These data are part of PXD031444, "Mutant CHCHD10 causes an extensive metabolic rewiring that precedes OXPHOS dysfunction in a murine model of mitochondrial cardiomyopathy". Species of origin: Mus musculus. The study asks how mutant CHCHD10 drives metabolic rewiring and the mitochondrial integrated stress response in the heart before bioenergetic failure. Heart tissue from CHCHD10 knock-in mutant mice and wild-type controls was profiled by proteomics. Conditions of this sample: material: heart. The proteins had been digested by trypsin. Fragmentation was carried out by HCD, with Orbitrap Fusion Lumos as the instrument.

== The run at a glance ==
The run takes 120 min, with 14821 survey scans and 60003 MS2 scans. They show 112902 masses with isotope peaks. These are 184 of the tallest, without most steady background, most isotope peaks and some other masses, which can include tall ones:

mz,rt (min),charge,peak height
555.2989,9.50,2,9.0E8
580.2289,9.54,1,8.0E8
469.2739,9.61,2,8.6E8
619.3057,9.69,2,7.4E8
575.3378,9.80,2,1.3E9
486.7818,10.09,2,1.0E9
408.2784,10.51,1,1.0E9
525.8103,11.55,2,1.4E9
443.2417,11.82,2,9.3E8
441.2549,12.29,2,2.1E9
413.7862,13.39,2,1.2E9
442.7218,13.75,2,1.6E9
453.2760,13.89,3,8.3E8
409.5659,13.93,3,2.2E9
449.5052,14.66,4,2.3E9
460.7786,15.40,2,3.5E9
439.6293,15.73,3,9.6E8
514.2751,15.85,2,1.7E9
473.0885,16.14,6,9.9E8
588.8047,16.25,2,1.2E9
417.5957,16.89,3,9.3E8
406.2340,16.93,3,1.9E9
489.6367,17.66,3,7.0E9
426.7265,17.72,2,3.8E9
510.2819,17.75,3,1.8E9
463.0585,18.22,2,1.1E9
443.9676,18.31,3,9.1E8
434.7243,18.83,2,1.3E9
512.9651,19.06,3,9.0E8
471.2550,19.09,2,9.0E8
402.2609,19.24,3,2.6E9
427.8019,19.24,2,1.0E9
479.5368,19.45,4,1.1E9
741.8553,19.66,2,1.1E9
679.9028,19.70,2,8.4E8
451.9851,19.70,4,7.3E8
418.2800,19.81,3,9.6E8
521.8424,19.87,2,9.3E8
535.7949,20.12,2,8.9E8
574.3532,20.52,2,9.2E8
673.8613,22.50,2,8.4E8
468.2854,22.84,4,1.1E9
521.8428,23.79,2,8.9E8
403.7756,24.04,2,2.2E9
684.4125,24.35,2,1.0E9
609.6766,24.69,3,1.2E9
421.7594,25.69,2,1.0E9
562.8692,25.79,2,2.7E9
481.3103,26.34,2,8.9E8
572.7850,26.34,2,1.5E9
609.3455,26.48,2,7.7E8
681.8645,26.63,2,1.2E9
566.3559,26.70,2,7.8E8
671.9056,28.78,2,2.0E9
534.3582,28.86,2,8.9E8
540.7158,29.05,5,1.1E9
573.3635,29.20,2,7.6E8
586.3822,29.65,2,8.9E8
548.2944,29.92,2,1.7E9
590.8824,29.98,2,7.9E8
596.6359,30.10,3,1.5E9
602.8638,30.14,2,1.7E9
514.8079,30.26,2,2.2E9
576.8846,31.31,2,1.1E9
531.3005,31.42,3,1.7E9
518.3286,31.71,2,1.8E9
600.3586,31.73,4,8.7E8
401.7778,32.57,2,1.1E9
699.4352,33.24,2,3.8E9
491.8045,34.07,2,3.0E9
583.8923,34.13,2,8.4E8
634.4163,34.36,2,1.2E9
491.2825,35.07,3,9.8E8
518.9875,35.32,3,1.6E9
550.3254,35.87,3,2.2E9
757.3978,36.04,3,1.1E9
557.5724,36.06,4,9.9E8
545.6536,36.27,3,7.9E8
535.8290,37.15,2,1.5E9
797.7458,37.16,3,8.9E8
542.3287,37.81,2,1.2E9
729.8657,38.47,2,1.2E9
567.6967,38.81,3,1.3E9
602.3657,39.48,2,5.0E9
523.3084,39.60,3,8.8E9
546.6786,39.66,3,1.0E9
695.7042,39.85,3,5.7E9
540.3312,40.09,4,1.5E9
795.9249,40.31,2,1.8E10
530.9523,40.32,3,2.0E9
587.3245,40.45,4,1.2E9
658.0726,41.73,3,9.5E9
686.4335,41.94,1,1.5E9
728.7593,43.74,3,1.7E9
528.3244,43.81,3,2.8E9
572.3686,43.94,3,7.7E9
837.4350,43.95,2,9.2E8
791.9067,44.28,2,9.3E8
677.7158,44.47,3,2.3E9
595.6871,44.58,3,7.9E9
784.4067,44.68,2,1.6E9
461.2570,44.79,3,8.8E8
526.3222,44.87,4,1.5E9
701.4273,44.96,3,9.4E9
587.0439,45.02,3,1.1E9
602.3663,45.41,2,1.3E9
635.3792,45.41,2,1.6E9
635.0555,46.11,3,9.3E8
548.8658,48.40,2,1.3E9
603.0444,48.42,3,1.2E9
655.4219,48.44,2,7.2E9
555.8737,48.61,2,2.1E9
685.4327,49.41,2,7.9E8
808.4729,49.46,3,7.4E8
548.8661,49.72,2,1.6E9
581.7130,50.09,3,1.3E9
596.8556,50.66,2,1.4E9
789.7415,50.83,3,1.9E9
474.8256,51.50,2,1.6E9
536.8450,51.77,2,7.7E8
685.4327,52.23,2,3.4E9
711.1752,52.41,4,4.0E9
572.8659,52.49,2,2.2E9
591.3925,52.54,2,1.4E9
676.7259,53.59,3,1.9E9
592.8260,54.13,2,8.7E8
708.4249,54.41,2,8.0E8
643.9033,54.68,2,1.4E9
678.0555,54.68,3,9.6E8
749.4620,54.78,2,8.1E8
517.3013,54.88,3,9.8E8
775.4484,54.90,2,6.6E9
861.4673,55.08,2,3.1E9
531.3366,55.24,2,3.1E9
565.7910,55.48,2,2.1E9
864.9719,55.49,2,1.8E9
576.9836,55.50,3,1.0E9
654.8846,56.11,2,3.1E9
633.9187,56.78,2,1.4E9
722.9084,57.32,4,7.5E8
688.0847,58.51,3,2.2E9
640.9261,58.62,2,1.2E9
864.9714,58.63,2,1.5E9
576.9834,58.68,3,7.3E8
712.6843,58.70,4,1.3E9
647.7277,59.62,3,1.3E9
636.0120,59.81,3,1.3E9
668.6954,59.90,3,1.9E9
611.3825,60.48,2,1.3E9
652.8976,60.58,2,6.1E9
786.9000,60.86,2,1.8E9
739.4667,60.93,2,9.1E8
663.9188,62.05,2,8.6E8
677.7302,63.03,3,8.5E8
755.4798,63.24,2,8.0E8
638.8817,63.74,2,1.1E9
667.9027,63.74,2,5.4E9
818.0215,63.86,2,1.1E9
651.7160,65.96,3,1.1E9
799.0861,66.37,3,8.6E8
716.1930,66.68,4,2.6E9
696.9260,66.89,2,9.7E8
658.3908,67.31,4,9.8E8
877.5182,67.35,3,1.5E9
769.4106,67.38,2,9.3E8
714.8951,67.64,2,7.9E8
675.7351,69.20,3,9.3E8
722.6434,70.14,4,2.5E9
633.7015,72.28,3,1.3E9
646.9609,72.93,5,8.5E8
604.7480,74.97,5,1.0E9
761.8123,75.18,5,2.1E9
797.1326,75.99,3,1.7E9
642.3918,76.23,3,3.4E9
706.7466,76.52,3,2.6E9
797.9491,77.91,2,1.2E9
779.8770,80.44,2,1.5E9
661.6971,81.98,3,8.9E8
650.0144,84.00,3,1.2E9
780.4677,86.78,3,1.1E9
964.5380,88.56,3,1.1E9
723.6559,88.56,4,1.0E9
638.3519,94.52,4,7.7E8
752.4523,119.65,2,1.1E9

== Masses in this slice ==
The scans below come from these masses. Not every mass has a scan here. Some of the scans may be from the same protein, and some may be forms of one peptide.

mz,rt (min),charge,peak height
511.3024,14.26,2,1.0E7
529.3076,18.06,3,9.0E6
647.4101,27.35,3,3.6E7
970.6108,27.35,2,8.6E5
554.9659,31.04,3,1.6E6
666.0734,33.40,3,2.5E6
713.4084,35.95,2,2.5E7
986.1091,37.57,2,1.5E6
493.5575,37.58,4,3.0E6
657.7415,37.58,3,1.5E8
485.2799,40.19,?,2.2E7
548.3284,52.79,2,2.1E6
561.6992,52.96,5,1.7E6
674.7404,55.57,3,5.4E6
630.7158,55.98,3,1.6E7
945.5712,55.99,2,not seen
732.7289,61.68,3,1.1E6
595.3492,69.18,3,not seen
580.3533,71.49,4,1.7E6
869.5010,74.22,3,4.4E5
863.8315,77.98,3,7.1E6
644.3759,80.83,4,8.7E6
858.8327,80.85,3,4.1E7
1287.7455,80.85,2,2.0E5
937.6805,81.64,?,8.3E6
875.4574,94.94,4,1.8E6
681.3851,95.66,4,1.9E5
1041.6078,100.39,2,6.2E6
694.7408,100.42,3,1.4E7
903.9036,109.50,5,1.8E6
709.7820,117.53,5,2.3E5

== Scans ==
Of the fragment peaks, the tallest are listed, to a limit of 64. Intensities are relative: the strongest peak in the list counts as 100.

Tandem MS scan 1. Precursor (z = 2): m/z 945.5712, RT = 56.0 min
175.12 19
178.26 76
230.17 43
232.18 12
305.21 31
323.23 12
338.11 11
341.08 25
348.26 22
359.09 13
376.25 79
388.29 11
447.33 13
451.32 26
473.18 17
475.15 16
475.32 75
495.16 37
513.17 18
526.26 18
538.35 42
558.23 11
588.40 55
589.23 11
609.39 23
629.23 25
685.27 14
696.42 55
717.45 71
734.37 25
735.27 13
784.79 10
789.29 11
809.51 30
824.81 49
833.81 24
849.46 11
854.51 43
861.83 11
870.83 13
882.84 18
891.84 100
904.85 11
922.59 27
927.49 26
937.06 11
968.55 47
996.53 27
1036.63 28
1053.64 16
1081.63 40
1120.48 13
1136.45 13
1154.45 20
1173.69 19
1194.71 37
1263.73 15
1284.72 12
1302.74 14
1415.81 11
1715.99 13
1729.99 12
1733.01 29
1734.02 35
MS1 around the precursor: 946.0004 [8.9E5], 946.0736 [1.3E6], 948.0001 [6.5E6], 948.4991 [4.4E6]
Proposed sequence: (tmtpro)-AVIEHNLLSASK(tmtpro) (99%)
Peaks accounted for: 305.21 -> cleaved tag, 348.26 -> a1, 376.25 -> b1, 447.33 -> a2, 451.32 -> y1, 475.32 -> b2, 538.35 -> y2, 588.40 -> b3, 609.39 -> y3, 696.42 -> y4, 717.45 -> b4, 809.51 -> y5, 854.51 -> b5, 922.59 -> y6, 937.06 -> p-NH3^2+, 968.55 -> b6, 1036.63 -> y7, 1053.64 -> a7, 1081.63 -> b7, 1173.69 -> y8, 1194.71 -> b8, 1263.73 -> b9-H2O, 1284.72 -> y9-H2O, 1302.74 -> y9, 1415.81 -> y10

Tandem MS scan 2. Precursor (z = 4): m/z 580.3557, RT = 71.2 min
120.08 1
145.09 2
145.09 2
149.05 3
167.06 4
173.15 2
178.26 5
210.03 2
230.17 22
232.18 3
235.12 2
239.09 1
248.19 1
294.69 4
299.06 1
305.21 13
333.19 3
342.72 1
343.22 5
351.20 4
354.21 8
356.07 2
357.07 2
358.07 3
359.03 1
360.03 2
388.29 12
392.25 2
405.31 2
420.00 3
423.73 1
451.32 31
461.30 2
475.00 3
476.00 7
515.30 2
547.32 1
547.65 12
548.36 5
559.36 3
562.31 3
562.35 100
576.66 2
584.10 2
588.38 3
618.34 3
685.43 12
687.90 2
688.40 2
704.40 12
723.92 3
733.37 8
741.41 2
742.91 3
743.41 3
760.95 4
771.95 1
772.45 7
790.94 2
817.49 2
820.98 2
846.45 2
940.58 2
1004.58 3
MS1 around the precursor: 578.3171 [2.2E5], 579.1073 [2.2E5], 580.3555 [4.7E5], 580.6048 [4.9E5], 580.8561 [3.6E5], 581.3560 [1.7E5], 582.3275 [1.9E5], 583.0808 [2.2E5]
Proposed sequence: (tmtpro)-SPEDLEK(tmtpro)LLPHK(tmtpro) (99%)
Peaks accounted for: 294.69 -> y2^2+, 305.21 -> cleaved tag, 343.22 -> y3^2+, 392.25 -> b1, 451.32 -> y1, 461.30 -> a2, 588.38 -> y2, 618.34 -> b3, 685.43 -> y3, 704.40 -> b7^2+, 733.37 -> b4, 760.95 -> b8^2+, 817.49 -> b9^2+, 846.45 -> b5

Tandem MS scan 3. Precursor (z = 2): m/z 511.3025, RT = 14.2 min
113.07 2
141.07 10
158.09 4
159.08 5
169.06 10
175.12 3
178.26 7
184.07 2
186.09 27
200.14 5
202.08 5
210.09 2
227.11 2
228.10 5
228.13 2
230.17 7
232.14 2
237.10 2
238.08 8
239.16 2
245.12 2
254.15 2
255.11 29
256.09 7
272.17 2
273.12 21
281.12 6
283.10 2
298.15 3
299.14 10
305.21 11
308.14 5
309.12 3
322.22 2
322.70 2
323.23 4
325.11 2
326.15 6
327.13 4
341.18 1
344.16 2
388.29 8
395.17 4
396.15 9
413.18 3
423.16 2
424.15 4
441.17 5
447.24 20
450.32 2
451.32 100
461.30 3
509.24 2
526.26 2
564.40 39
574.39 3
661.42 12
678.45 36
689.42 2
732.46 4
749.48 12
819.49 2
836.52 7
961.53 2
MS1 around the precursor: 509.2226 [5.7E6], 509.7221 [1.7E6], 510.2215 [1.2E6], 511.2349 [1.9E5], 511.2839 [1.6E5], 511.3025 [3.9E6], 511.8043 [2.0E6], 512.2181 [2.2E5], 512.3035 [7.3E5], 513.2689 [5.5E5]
Proposed sequence: ANSANLK(tmtpro) (98%)
Peaks accounted for: 141.07 -> int SA-H2O, 158.09 -> a2, 159.08 -> int SA, 169.06 -> b2-NH3, 184.07 -> int NS-H2O, 186.09 -> b2, 200.14 -> int NL-CO, 202.08 -> int NS, 228.13 -> int NL, 245.12 -> a3, 255.11 -> b3-H2O, 256.09 -> b3-NH3, 273.12 -> b3, 305.21 -> cleaved tag, 326.15 -> b4-H2O, 327.13 -> b4-NH3, 344.16 -> b4, 441.17 -> b5-NH3, 451.32 -> y1, 564.40 -> y2, 661.42 -> y3-NH3, 678.45 -> y3, 732.46 -> y4-NH3, 749.48 -> y4, 819.49 -> y5-NH3, 836.52 -> y5

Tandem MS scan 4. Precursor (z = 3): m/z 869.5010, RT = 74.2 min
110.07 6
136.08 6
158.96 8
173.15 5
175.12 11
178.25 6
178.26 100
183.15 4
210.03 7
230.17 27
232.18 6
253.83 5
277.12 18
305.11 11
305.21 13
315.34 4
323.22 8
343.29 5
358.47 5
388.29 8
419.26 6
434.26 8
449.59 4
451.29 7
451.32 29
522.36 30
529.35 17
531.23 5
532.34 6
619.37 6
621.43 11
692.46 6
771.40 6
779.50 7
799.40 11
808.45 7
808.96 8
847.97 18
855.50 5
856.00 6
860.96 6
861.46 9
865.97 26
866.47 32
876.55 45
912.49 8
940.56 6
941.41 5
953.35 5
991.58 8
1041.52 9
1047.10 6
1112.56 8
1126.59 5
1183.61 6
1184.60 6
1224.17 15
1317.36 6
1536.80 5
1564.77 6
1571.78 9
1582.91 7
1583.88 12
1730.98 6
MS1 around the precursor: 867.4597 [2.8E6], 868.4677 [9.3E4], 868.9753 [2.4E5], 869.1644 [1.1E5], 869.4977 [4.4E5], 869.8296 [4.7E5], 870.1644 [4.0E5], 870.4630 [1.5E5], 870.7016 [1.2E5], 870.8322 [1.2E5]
Proposed sequence: (tmtpro)-EW(diox)FLEAAK(tmtpro)DPSAVAK(tmtpro) (85%)
Peaks accounted for: 305.21 -> cleaved tag, 434.26 -> b1, 451.32 -> y1, 522.36 -> y2, 619.37 -> int AK(tmtpro)D, 621.43 -> y3, 692.46 -> y4, 771.40 -> a3, 779.50 -> y5, 799.40 -> b3, 808.45 -> b8^2+, 808.96 -> b8^2+ iso1, 865.97 -> b9^2+, 866.47 -> b9^2+ iso1, 876.55 -> y6, 912.49 -> b4, 991.58 -> y7, 1041.52 -> b5, 1112.56 -> b6, 1183.61 -> b7

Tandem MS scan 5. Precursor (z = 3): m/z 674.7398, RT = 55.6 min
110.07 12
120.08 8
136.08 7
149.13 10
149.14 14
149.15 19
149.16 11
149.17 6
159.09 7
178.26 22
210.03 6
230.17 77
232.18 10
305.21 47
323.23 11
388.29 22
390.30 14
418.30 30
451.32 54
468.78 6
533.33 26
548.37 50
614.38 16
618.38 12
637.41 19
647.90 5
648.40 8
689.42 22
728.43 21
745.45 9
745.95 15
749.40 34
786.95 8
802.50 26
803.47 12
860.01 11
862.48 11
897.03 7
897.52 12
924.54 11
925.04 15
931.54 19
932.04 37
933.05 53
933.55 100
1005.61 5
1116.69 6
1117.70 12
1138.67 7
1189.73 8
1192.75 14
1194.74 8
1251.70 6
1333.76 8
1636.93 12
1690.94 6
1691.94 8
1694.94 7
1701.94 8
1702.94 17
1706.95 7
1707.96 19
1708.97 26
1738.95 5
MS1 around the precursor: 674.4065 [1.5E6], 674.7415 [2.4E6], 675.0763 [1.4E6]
Proposed sequence: (tmtpro)-LDTDLK(tmtpro)NYK(tmtpro) (99%)
Peaks accounted for: 136.08 -> immonium Y, 305.21 -> cleaved tag, 390.30 -> a1, 418.30 -> b1, 451.32 -> y1, 533.33 -> b2, 614.38 -> y2, 637.41 -> y5^2+, 647.90 -> b6^2+, 648.40 -> b6^2+ iso1, 728.43 -> y3, 745.45 -> y7^2+, 745.95 -> y7^2+ iso1, 749.40 -> b4, 862.48 -> b5

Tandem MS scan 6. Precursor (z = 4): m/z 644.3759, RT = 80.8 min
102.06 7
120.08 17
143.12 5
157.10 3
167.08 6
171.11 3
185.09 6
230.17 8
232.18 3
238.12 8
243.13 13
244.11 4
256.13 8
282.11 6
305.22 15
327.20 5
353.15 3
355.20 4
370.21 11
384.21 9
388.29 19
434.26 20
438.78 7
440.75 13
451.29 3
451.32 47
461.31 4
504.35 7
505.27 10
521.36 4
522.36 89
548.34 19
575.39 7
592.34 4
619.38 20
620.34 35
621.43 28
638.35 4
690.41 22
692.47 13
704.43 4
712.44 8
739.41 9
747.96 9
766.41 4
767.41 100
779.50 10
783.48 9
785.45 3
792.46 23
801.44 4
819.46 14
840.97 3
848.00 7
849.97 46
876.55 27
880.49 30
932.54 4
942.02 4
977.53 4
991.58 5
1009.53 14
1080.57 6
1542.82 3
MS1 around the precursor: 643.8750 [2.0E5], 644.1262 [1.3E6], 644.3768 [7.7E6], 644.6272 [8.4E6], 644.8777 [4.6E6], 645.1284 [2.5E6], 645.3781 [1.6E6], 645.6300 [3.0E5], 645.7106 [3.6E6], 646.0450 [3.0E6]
Compared with scan 4, the neutral mass is about 32.01 Da lighter. The peaks in common include that scan's b1, y1, y2, y3, y4, y5, y6 and y7. Moved by the same mass, divided by the ion's charge: that scan's b3 to 767.41, b4 to 880.49, b5 to 1009.53, b6 to 1080.57, b8^2+ to 792.46.
Proposed sequence: (tmtpro)-EWFLEAAK(tmtpro)DPSAVAK(tmtpro) (99%)
Peaks accounted for: 102.06 -> immonium E, 120.08 -> immonium F, 143.12 -> int AV-CO, 157.10 -> int PS-CO, 167.08 -> int PS-H2O, 171.11 -> int AV, 185.09 -> int PS, 238.12 -> int PSA-H2O, 243.13 -> int LE, 256.13 -> int PSA, 305.22 -> cleaved tag, 355.20 -> int PSAV, 434.26 -> b1, 438.78 -> y6^2+, 451.32 -> y1, 504.35 -> y2-H2O, 522.36 -> y2, 548.34 -> int K(tmtpro)D, 575.39 -> int AAK(tmtpro), 592.34 -> a2, 619.38 -> int AK(tmtpro)D, 620.34 -> b2, 621.43 -> y3, 690.41 -> int AAK(tmtpro)D, 692.47 -> y4, 712.44 -> y8^2+, 739.41 -> a3, 747.96 -> y9^2+, 767.41 -> b3, 779.50 -> y5, 783.48 -> y10^2+, 792.46 -> b8^2+, 840.97 -> b9-H2O^2+, 848.00 -> y11^2+, 849.97 -> b9^2+, 876.55 -> y6, 880.49 -> b4, 942.02 -> b11^2+, 977.53 -> b12^2+, 991.58 -> y7, 1009.53 -> b5, 1080.57 -> b6

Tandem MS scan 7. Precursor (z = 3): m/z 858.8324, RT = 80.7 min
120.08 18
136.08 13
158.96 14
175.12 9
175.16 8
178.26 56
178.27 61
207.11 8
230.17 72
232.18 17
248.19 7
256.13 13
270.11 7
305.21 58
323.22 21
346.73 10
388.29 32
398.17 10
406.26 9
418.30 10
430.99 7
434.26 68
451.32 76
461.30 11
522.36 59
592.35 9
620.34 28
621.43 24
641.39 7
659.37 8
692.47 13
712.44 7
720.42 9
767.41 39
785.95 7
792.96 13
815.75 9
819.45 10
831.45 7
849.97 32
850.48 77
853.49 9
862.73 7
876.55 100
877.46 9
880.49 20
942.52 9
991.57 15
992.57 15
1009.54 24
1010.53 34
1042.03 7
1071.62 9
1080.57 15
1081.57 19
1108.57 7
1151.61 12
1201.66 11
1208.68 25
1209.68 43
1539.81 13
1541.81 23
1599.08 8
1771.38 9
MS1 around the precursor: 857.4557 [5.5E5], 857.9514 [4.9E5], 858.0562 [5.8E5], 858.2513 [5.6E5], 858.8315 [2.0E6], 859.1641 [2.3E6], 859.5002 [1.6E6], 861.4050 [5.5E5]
The same neutral mass as scan 6, at another charge and at about the same time. The peaks in common include that scan's b9^2+, y1, y2, y3, y4, y6, y7 and y8^2+.
Proposed sequence: (tmtpro)-EWFLEAAK(tmtpro)DPSAVAK(tmtpro) (99%)
Peaks accounted for: 120.08 -> immonium F, 256.13 -> int PSA, 305.21 -> cleaved tag, 346.73 -> y4^2+, 406.26 -> a1, 434.26 -> b1, 451.32 -> y1, 522.36 -> y2, 592.35 -> a2, 620.34 -> b2, 621.43 -> y3, 692.47 -> y4, 712.44 -> y8^2+, 767.41 -> b3, 849.97 -> b9^2+, 876.55 -> y6, 880.49 -> b4, 991.57 -> y7, 992.57 -> y7 iso1, 1009.54 -> b5, 1080.57 -> b6, 1081.57 -> b6 iso1, 1151.61 -> b7

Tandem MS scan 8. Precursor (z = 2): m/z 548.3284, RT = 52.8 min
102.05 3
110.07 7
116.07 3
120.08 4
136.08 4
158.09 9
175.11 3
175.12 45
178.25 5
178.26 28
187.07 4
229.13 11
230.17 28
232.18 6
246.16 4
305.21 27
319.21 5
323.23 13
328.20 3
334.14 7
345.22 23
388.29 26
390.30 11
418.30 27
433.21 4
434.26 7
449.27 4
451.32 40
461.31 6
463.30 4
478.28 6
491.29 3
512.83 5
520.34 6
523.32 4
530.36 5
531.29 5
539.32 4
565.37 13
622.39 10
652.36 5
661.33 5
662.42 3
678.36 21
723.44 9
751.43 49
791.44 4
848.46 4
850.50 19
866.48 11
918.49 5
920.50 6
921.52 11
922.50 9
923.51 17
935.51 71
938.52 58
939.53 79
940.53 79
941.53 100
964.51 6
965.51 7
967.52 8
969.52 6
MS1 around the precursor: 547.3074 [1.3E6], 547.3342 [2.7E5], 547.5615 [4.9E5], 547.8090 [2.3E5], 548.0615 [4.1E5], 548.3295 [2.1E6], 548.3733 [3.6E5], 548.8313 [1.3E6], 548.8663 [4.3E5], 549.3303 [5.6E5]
Proposed sequence: (tmtpro)-IFGEVAR (99%)
Peaks accounted for: 102.05 -> immonium E, 120.08 -> immonium F, 158.09 -> y1-NH3, 175.12 -> y1, 229.13 -> y2-NH3, 246.16 -> y2, 305.21 -> cleaved tag, 328.20 -> y3-NH3, 334.14 -> int FGE, 345.22 -> y3, 390.30 -> a1, 418.30 -> b1, 433.21 -> int FGEV, 531.29 -> y5, 539.32 -> p-H2O^2+, 565.37 -> b2, 622.39 -> b3, 661.33 -> y6-NH3, 678.36 -> y6, 723.44 -> a4, 751.43 -> b4, 850.50 -> b5

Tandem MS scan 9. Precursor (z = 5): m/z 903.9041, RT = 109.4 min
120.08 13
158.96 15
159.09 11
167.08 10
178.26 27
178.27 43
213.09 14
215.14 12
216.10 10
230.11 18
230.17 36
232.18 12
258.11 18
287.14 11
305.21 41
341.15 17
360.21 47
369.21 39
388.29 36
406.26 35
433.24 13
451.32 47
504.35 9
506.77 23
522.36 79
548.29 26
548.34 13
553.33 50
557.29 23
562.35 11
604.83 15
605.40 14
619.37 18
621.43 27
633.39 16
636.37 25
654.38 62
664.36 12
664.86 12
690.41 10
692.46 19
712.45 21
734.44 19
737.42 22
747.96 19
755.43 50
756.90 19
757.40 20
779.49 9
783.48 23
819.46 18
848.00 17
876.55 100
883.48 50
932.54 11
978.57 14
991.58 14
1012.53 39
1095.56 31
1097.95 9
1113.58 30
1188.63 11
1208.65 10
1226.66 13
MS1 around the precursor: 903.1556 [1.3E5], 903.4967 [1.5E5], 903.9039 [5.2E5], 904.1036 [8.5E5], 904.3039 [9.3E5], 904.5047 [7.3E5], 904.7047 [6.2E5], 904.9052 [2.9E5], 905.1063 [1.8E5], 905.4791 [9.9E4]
Relative to scan 7, this peptide measures about 1941.01 Da heavier. Shared peaks include scan 7's y1, y2, y3, y4, y6, y7 and y8^2+.
Proposed sequence: (tmtpro)-TFTTQETITNAETAK(tmtpro)EWFLEAAK(tmtpro)DPSAVAK(tmtpro) (99%)
Peaks accounted for: 120.08 -> immonium F, 159.09 -> immonium W, 213.09 -> int DP, 215.14 -> int TI, 216.10 -> int TN, 230.11 -> int TQ, 258.11 -> int QE, 287.14 -> int TNA, 305.21 -> cleaved tag, 406.26 -> b1, 451.32 -> y1, 504.35 -> y2-H2O, 522.36 -> y2, 548.34 -> int K(tmtpro)D, 553.33 -> b2, 562.35 -> int K(tmtpro)E, 605.40 -> int TAK(tmtpro), 619.37 -> int AK(tmtpro)D, 621.43 -> y3, 633.39 -> int AK(tmtpro)E, 636.37 -> b3-H2O, 654.38 -> b3, 690.41 -> int AAK(tmtpro)D, 692.46 -> y4, 712.45 -> y8^2+, 734.44 -> int ETAK(tmtpro), 737.42 -> b4-H2O, 747.96 -> y9^2+, 755.43 -> b4, 779.49 -> y5, 783.48 -> y10^2+, 848.00 -> y11^2+, 876.55 -> y6, 883.48 -> b5, 991.58 -> y7, 1012.53 -> b6, 1095.56 -> b7-H2O, 1113.58 -> b7, 1208.65 -> b8-H2O, 1226.66 -> b8

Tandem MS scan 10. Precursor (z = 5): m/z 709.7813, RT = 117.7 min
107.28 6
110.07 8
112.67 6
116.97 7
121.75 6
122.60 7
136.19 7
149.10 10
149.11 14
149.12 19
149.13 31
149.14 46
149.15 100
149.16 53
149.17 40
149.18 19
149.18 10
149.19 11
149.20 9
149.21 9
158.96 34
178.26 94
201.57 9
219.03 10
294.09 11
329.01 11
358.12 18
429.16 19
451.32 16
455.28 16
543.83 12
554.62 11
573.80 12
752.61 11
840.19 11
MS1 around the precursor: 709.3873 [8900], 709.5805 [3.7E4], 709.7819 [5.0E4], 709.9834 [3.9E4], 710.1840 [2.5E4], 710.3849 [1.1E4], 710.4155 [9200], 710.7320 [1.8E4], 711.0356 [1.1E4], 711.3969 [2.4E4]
Proposed sequence: no reliable match

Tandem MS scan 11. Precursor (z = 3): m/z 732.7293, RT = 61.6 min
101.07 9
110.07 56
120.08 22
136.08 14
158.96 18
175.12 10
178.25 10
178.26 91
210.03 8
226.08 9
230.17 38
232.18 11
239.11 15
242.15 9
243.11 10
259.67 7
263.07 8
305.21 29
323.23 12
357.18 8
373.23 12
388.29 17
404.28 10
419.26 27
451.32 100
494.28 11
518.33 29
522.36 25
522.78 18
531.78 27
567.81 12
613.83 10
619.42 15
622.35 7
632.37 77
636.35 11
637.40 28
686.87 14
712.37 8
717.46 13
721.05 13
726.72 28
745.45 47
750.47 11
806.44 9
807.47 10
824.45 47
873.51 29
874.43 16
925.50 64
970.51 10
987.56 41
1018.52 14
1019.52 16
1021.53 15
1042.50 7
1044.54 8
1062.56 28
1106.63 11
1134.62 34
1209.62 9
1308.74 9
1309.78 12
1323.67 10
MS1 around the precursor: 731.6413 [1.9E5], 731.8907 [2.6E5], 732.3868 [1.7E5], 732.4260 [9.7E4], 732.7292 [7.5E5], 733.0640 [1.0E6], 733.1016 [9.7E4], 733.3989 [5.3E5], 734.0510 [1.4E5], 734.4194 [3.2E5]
Proposed sequence: no peptide assigned

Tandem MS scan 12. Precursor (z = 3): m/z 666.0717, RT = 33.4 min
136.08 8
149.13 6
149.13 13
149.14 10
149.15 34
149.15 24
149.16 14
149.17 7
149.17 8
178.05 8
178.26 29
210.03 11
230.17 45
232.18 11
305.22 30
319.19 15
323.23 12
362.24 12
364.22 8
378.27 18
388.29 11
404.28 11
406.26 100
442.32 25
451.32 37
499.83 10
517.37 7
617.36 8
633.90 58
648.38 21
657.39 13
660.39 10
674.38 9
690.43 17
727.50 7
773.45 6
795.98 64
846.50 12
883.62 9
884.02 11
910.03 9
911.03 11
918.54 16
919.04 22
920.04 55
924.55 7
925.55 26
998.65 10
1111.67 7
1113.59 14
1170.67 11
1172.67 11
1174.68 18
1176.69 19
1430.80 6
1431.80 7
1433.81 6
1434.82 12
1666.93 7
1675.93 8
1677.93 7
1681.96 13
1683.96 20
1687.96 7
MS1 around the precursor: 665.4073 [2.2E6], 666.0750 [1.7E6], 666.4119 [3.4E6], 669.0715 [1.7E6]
Proposed sequence: (tmtpro)-TPNGPNIDK(tmtpro)K(tmtpro) (99%)
Peaks accounted for: 305.22 -> cleaved tag, 378.27 -> a1, 406.26 -> b1, 442.32 -> y2^2+, 451.32 -> y1, 499.83 -> y3^2+, 617.36 -> b3, 660.39 -> p-NH3^3+, 674.38 -> b4, 690.43 -> y7^2+, 773.45 -> b9^2+, 795.98 -> y9^2+, 883.62 -> y2, 998.65 -> y3, 1113.59 -> b8

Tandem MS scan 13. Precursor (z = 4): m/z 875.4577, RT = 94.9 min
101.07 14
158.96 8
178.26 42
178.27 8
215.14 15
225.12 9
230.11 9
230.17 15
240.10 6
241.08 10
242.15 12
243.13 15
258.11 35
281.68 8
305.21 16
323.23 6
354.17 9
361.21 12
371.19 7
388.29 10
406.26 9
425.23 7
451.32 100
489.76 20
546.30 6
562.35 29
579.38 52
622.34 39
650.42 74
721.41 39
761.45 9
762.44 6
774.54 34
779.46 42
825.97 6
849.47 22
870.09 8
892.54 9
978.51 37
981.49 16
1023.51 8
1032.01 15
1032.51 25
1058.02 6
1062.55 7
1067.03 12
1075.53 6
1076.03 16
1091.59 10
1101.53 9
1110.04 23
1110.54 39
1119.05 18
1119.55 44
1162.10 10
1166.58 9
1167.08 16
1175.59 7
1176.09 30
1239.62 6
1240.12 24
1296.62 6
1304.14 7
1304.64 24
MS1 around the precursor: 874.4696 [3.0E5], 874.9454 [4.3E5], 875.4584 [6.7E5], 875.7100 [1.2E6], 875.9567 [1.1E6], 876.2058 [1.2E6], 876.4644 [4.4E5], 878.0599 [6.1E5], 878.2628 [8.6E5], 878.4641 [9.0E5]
Proposed sequence: (tmtpro)-TSEVQELQNDLDRETSSLQELEAQK(tmtpro) (99%)
Peaks accounted for: 101.07 -> immonium Q, 215.14 -> int EL-CO, 225.12 -> int EL-H2O, 230.11 -> int QE-CO, 240.10 -> int QE-H2O, 242.15 -> int LQ, 243.13 -> int EL, 258.11 -> int QE, 281.68 -> y2-NH3^2+, 305.21 -> cleaved tag, 371.19 -> int QEL, 406.26 -> b1, 451.32 -> y1, 562.35 -> y2-NH3, 579.38 -> y2, 622.34 -> b3, 650.42 -> y3, 721.41 -> b4, 761.45 -> y4-H2O, 762.44 -> y4-NH3, 779.46 -> y4, 849.47 -> b5, 892.54 -> y5, 978.51 -> b6, 981.49 -> b14^2+, 1023.51 -> b15-NH3^2+, 1032.01 -> b15^2+, 1032.51 -> b15^2+ iso1, 1067.03 -> b16-NH3^2+, 1075.53 -> b16^2+, 1091.59 -> b7, 1110.04 -> b17-H2O^2+, 1110.54 -> b17-NH3^2+, 1119.05 -> b17^2+, 1119.55 -> b17^2+ iso1, 1166.58 -> b18-H2O^2+, 1167.08 -> b18-NH3^2+, 1175.59 -> b18^2+, 1239.62 -> b19^2+, 1304.14 -> b20^2+

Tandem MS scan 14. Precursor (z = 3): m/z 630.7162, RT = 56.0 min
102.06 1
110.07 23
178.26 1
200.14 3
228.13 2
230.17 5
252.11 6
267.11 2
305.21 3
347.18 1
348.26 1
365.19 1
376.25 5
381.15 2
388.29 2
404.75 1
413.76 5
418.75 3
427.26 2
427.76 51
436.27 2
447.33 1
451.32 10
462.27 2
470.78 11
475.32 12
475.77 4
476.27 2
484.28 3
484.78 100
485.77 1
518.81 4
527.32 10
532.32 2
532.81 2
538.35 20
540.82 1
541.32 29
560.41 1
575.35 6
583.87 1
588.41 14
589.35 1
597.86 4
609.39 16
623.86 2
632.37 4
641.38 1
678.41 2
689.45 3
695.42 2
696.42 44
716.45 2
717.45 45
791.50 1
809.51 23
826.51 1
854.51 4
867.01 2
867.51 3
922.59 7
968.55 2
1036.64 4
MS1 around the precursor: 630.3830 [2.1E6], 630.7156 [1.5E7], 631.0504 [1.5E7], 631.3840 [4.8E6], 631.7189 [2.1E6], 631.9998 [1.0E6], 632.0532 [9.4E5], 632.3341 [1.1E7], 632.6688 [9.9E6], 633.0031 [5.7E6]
Same neutral mass as scan 1, at another charge and at about the same time. The peaks in common include that scan's b6, y1, y2, y3, y4, y5, y6 and y7.
Proposed sequence: (tmtpro)-AVIEHNLLSASK(tmtpro) (99%)
Peaks accounted for: 102.06 -> immonium E, 110.07 -> immonium H, 200.14 -> int NL-CO, 228.13 -> int NL, 252.11 -> int HN, 267.11 -> int EH, 305.21 -> cleaved tag, 348.26 -> a1, 365.19 -> int HNL, 376.25 -> b1, 381.15 -> int EHN, 418.75 -> b5-H2O^2+, 427.76 -> b5^2+, 447.33 -> a2, 451.32 -> y1, 475.32 -> b2, 475.77 -> b6-H2O^2+, 476.27 -> b6-NH3^2+, 484.78 -> b6^2+, 532.32 -> b7-H2O^2+, 532.81 -> b7-NH3^2+, 538.35 -> y2, 541.32 -> b7^2+, 560.41 -> a3, 588.41 -> b3, 589.35 -> b8-NH3^2+, 597.86 -> b8^2+, 609.39 -> y3, 632.37 -> b9-H2O^2+, 641.38 -> b9^2+, 678.41 -> y4-H2O, 689.45 -> a4, 696.42 -> y4, 717.45 -> b4, 791.50 -> y5-H2O, 809.51 -> y5, 826.51 -> a5, 854.51 -> b5, 922.59 -> y6, 968.55 -> b6, 1036.64 -> y7

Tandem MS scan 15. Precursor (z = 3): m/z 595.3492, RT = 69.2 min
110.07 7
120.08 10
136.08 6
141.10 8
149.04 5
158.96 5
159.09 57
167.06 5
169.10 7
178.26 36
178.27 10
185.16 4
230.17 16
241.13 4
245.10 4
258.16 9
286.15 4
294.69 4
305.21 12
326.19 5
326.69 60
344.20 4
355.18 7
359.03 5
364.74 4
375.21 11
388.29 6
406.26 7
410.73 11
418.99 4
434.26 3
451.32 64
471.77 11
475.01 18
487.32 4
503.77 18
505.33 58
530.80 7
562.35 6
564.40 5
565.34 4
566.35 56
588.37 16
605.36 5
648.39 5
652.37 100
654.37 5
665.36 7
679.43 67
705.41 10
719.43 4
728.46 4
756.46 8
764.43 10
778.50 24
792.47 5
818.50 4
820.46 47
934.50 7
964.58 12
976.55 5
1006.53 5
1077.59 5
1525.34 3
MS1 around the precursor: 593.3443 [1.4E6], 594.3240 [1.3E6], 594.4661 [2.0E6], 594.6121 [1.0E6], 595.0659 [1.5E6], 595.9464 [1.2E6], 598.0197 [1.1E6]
Proposed sequence: (tmtpro)-TVM(ox)PAWVIDK(tmtpro) (99%)
Peaks accounted for: 141.10 -> int PA-CO, 159.09 -> immonium W, 169.10 -> int PA, 245.10 -> int M(ox)P, 258.16 -> int WV-CO, 286.15 -> int WV, 305.21 -> cleaved tag, 355.18 -> int PAW, 406.26 -> b1, 451.32 -> y1, 487.32 -> b2-H2O, 505.33 -> b2, 566.35 -> y2, 588.37 -> b3-CH4SO, 652.37 -> b3, 679.43 -> y3, 756.46 -> b5-CH4SO, 778.50 -> y4, 792.47 -> a5, 820.46 -> b5, 964.58 -> y5, 1006.53 -> b6

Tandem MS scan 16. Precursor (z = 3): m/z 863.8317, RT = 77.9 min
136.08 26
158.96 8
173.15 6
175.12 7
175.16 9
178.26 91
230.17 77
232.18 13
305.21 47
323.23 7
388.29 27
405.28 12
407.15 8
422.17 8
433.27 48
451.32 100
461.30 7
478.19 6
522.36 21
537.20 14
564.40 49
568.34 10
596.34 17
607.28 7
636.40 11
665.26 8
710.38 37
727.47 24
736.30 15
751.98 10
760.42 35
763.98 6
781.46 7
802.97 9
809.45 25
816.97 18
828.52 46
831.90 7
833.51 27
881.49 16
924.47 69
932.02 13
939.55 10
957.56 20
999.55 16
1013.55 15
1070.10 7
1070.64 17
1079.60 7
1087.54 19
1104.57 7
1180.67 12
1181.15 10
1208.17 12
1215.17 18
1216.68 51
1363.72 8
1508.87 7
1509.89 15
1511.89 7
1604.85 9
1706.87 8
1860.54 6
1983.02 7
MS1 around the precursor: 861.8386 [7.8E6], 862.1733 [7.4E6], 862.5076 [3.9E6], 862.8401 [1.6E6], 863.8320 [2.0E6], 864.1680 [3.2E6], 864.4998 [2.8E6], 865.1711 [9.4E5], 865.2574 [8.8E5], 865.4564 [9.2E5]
Proposed sequence: (tmtpro)-QYNVDYK(tmtpro)LETYLK(tmtpro) (99%)
Peaks accounted for: 136.08 -> immonium Y, 305.21 -> cleaved tag, 405.28 -> a1, 433.27 -> b1, 451.32 -> y1, 564.40 -> y2, 568.34 -> a2, 596.34 -> b2, 710.38 -> b3, 727.47 -> y3, 751.98 -> y7^2+, 760.42 -> b7^2+, 781.46 -> a4, 809.45 -> b4, 816.97 -> b8^2+, 828.52 -> y4, 833.51 -> y8^2+, 881.49 -> b9^2+, 924.47 -> b5, 932.02 -> b10^2+, 939.55 -> y5-H2O, 957.56 -> y5, 1013.55 -> b11^2+, 1070.10 -> b12^2+, 1070.64 -> y6, 1087.54 -> b6

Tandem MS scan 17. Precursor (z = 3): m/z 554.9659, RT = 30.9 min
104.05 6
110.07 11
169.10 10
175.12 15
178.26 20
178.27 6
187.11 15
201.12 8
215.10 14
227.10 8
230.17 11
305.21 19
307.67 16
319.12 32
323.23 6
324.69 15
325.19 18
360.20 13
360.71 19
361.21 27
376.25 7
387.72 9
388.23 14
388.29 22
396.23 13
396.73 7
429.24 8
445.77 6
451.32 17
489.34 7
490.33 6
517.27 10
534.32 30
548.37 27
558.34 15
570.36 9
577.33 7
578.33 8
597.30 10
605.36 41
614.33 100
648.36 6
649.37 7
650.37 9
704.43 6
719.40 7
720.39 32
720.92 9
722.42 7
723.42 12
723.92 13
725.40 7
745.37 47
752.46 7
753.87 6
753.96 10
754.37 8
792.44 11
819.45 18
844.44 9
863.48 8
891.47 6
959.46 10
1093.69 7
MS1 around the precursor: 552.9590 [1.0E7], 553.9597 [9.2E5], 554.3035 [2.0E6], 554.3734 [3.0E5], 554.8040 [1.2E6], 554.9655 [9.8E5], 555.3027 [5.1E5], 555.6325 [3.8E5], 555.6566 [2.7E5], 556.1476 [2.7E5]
Proposed sequence: VDGK(tmtpro)DVMPEVNR (99%)
Peaks accounted for: 104.05 -> immonium M, 175.12 -> y1, 187.11 -> a2, 215.10 -> b2, 305.21 -> cleaved tag, 307.67 -> y5^2+, 388.23 -> y3, 517.27 -> y4, 597.30 -> y5-NH3, 605.36 -> int DGK(tmtpro), 614.33 -> y5, 704.43 -> b4, 720.39 -> int DGK(tmtpro)D, 745.37 -> y6, 819.45 -> b5, 844.44 -> y7, 959.46 -> y8

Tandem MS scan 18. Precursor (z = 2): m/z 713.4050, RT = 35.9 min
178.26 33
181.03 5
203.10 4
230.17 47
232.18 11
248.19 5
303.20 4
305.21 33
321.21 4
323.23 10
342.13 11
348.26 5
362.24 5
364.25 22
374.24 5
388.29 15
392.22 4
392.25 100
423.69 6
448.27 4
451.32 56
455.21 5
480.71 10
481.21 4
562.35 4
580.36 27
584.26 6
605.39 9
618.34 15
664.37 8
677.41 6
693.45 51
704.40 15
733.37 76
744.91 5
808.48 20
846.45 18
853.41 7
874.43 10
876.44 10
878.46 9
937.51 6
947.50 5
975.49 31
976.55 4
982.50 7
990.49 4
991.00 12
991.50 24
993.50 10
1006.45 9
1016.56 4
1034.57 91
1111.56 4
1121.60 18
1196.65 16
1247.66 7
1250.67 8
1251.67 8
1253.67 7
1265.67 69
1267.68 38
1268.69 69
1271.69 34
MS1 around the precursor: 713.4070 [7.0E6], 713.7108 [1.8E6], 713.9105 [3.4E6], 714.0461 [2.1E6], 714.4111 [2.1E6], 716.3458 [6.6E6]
Compared with scan 2, the neutral mass is about 892.60 Da lighter. Recurring here: that scan's b1, b3, b4, b5 and y1.
Proposed sequence: (tmtpro)-SPEDLEK(tmtpro) (90%)
Peaks accounted for: 305.21 -> cleaved tag, 342.13 -> int PED, 364.25 -> a1, 392.25 -> b1, 451.32 -> y1, 455.21 -> int PEDL, 562.35 -> y2-H2O, 580.36 -> y2, 584.26 -> int PEDLE, 618.34 -> b3, 693.45 -> y3, 704.40 -> p-H2O^2+, 733.37 -> b4, 808.48 -> y4, 846.45 -> b5, 937.51 -> y5, 947.50 -> a6, 975.49 -> b6, 1016.56 -> y6-H2O, 1034.57 -> y6

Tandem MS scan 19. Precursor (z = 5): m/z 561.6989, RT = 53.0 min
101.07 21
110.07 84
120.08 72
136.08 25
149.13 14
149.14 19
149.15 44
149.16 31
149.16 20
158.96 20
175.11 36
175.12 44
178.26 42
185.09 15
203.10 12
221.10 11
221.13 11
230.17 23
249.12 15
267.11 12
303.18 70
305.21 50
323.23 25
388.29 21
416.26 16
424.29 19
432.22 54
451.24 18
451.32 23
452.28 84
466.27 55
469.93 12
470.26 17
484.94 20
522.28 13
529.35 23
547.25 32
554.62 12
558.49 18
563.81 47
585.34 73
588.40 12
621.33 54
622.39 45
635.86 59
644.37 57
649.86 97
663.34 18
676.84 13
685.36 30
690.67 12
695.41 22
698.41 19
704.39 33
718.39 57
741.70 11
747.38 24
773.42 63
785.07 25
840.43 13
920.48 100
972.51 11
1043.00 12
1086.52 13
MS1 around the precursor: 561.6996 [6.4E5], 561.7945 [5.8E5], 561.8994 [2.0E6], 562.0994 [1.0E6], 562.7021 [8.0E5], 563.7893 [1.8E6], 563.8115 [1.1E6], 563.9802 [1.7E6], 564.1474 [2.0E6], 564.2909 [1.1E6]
Proposed sequence: (tmtpro)-FLGLYRDEHQDFK(tmtpro)DEQR (99%)
Peaks accounted for: 101.07 -> immonium Q, 110.07 -> immonium H, 120.08 -> immonium F, 136.08 -> immonium Y, 175.12 -> y1, 267.11 -> int EH, 303.18 -> y2, 305.21 -> cleaved tag, 424.29 -> a1, 432.22 -> y3, 452.28 -> b1, 547.25 -> y4, 563.81 -> y6^2+, 585.34 -> b7^2+, 621.33 -> y7^2+, 622.39 -> b3, 649.86 -> b8^2+, 676.84 -> y8-NH3^2+, 685.36 -> y8^2+, 690.67 -> y13^3+, 695.41 -> int DFK(tmtpro), 718.39 -> b9^2+, 747.38 -> y15^3+, 773.42 -> b10-H2O^2+, 785.07 -> y16^3+

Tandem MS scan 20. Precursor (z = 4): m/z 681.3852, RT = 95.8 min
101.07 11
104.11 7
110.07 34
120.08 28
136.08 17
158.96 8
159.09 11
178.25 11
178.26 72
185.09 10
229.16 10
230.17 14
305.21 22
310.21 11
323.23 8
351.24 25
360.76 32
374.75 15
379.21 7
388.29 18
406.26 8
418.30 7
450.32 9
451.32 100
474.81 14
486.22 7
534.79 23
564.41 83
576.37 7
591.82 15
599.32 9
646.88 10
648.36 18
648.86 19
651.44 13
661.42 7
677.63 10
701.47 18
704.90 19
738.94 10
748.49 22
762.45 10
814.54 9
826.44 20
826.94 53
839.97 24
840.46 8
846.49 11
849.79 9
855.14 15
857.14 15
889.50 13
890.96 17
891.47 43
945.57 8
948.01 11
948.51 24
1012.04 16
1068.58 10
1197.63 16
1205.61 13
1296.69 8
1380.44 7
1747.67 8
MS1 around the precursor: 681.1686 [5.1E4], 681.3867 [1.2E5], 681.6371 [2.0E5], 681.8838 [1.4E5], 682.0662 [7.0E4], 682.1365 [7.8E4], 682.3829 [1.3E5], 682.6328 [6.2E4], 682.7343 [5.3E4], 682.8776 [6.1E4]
Proposed sequence: (tmtpro)-TRPFFDNLLQDELQHLK(tmtpro) (99%)
Peaks accounted for: 101.07 -> immonium Q, 110.07 -> immonium H, 120.08 -> immonium F, 305.21 -> cleaved tag, 351.24 -> y3^2+, 406.26 -> b1, 451.32 -> y1, 486.22 -> int LQDE, 534.79 -> b6^2+, 564.41 -> y2, 591.82 -> b7^2+, 648.36 -> b8^2+, 648.86 -> y8-H2O^2+, 701.47 -> y3, 704.90 -> b9^2+, 762.45 -> y10-NH3^2+, 826.44 -> b11^2+, 890.96 -> b12^2+, 1068.58 -> b6

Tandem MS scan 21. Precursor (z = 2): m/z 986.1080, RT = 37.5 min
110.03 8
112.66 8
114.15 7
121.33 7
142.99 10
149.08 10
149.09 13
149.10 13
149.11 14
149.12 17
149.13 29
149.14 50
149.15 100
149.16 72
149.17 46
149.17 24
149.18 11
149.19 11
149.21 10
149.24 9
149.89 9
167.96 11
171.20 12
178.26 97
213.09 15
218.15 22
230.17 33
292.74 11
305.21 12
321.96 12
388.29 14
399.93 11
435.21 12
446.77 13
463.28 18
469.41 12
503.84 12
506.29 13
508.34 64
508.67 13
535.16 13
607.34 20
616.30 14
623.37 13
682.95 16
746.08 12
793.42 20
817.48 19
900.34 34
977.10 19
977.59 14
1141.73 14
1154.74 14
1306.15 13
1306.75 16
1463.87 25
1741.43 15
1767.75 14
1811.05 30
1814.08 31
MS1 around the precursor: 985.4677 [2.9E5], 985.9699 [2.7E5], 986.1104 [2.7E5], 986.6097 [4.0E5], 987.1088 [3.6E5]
Proposed sequence: (tmtpro)-SNTPIK(tmtpro)VDGK(tmtpro) (99%)
Peaks accounted for: 305.21 -> cleaved tag, 506.29 -> b2, 508.34 -> y2, 607.34 -> b3, 623.37 -> y3, 682.95 -> y7^2+, 817.48 -> b5, 977.10 -> p-H2O^2+, 977.59 -> p-NH3^2+, 1154.74 -> y5, 1463.87 -> b8

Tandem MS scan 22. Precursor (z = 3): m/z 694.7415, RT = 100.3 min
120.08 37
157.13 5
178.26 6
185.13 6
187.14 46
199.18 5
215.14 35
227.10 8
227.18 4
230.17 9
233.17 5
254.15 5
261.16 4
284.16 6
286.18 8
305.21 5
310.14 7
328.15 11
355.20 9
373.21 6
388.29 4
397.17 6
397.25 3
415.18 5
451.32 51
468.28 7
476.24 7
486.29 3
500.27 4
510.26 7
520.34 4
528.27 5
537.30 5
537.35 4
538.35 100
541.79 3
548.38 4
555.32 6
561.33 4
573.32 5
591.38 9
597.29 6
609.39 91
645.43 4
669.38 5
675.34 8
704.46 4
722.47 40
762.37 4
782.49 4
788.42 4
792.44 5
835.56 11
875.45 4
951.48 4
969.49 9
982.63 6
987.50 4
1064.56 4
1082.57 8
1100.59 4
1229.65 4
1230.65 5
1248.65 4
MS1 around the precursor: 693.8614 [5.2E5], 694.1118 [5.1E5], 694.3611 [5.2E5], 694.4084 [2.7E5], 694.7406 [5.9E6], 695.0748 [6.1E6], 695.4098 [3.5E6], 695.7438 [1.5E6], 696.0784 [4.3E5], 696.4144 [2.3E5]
Proposed sequence: TLASLSPETSLFIIASK(tmtpro) (99%)
Peaks accounted for: 120.08 -> immonium F, 157.13 -> int LA-CO, 185.13 -> int LA, 187.14 -> a2, 199.18 -> int II-CO, 215.14 -> b2, 227.10 -> int PE, 227.18 -> int II, 233.17 -> int LF-CO, 261.16 -> int LF, 286.18 -> b3, 305.21 -> cleaved tag, 310.14 -> int PET-H2O, 328.15 -> int PET, 355.20 -> b4-H2O, 373.21 -> b4, 415.18 -> int SPET, 451.32 -> y1, 468.28 -> b5-H2O, 486.29 -> b5, 520.34 -> y2-H2O, 528.27 -> int PETSL, 538.35 -> y2, 555.32 -> b6-H2O, 573.32 -> b6, 591.38 -> y3-H2O, 609.39 -> y3, 675.34 -> int PETSLF, 704.46 -> y4-H2O, 722.47 -> y4, 835.56 -> y5, 969.49 -> b10-H2O, 982.63 -> y6, 987.50 -> b10, 1082.57 -> b11-H2O, 1100.59 -> b11, 1229.65 -> b12-H2O, 1230.65 -> b12-H2O iso1

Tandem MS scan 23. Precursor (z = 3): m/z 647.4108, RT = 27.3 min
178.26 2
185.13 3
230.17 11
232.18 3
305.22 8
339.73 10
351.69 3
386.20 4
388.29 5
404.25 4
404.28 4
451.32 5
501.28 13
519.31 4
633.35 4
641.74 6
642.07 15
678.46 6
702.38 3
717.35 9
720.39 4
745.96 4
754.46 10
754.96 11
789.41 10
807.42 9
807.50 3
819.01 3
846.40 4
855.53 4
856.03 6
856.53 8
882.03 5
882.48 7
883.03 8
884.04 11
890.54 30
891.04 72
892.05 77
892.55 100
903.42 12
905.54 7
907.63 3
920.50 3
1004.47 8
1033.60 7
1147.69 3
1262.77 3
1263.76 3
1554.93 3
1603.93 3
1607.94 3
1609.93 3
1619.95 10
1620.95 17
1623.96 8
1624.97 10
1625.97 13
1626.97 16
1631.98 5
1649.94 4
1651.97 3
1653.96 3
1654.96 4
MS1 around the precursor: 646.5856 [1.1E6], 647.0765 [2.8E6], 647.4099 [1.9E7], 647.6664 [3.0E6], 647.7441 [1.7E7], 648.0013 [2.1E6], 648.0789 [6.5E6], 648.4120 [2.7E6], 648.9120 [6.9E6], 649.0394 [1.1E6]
Proposed sequence: (tmtpro)-GK(tmtpro)LPEEARK(tmtpro) (90%)
Peaks accounted for: 305.22 -> cleaved tag, 339.73 -> y3^2+, 404.25 -> y4^2+, 451.32 -> y1, 641.74 -> p-NH3^3+, 678.46 -> y3, 807.50 -> y4, 907.63 -> b3, 1033.60 -> y6, 1262.77 -> b6, 1263.76 -> b6 iso1

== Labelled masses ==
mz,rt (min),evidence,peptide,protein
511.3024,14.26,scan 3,ANSANLK(tmtpro),Gpi
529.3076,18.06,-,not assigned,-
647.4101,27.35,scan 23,(tmtpro)-GK(tmtpro)LPEEARK(tmtpro),Gpi
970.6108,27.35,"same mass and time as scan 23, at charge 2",(tmtpro)-GK(tmtpro)LPEEARK(tmtpro),Gpi
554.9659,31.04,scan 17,VDGK(tmtpro)DVMPEVNR,Gpi
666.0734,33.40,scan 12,(tmtpro)-TPNGPNIDK(tmtpro)K(tmtpro),Hsph1
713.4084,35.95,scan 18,(tmtpro)-SPEDLEK(tmtpro),Gpi (or a close relative)
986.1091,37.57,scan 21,(tmtpro)-SNTPIK(tmtpro)VDGK(tmtpro),Gpi
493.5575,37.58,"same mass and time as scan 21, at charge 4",(tmtpro)-SNTPIK(tmtpro)VDGK(tmtpro),Gpi
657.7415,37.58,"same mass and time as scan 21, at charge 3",(tmtpro)-SNTPIK(tmtpro)VDGK(tmtpro),Gpi
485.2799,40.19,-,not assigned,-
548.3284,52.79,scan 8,(tmtpro)-IFGEVAR,Mrps33
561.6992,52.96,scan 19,(tmtpro)-FLGLYRDEHQDFK(tmtpro)DEQR,Mrps33
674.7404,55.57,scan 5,(tmtpro)-LDTDLK(tmtpro)NYK(tmtpro),Gps1
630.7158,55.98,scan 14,(tmtpro)-AVIEHNLLSASK(tmtpro),Cops4
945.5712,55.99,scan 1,(tmtpro)-AVIEHNLLSASK(tmtpro),Cops4
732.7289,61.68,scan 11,not assigned,-
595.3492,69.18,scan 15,(tmtpro)-TVM(ox)PAWVIDK(tmtpro),Rtn4ip1
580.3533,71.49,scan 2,(tmtpro)-SPEDLEK(tmtpro)LLPHK(tmtpro),Gpi
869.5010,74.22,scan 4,(tmtpro)-EW(diox)FLEAAK(tmtpro)DPSAVAK(tmtpro),Gpi
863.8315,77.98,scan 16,(tmtpro)-QYNVDYK(tmtpro)LETYLK(tmtpro),Cops4
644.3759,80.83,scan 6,(tmtpro)-EWFLEAAK(tmtpro)DPSAVAK(tmtpro),Gpi
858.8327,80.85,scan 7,(tmtpro)-EWFLEAAK(tmtpro)DPSAVAK(tmtpro),Gpi
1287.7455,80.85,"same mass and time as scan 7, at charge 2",(tmtpro)-EWFLEAAK(tmtpro)DPSAVAK(tmtpro),Gpi
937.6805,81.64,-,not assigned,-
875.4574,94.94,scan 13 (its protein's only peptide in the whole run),(tmtpro)-TSEVQELQNDLDRETSSLQELEAQK(tmtpro),Eps15l1 (rests on one peptide)
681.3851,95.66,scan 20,(tmtpro)-TRPFFDNLLQDELQHLK(tmtpro),Sacs
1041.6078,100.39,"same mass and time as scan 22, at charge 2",TLASLSPETSLFIIASK(tmtpro),Gpi
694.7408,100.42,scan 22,TLASLSPETSLFIIASK(tmtpro),Gpi
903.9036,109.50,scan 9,(tmtpro)-TFTTQETITNAETAK(tmtpro)EWFLEAAK(tmtpro)DPSAVAK(tmtpro),Gpi
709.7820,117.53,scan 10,not assigned,-

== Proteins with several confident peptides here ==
- Scans 1, 14 and 16: 2 peptides of COP9 signalosome complex subunit 4 (Cops4, O88544). These scans cover residues 138-150 and 303-314 of its 406 residues.
- Scans 2, 3, 4, 6, 7, 9, 17, 18, 21, 22 and 23: 9 peptides of Glucose-6-phosphate isomerase (Gpi, P06745). These scans cover residues 19-25, 107-124, 195-241, 439-447 and 455-466 of its 558 residues. 1 of the peptides could also come from a close relative.
- Scans 8 and 19: 2 peptides of Small ribosomal subunit protein mS33 (Mrps33, Q9D2R8). These scans cover residues 18-24 and 67-83 of its 106 residues.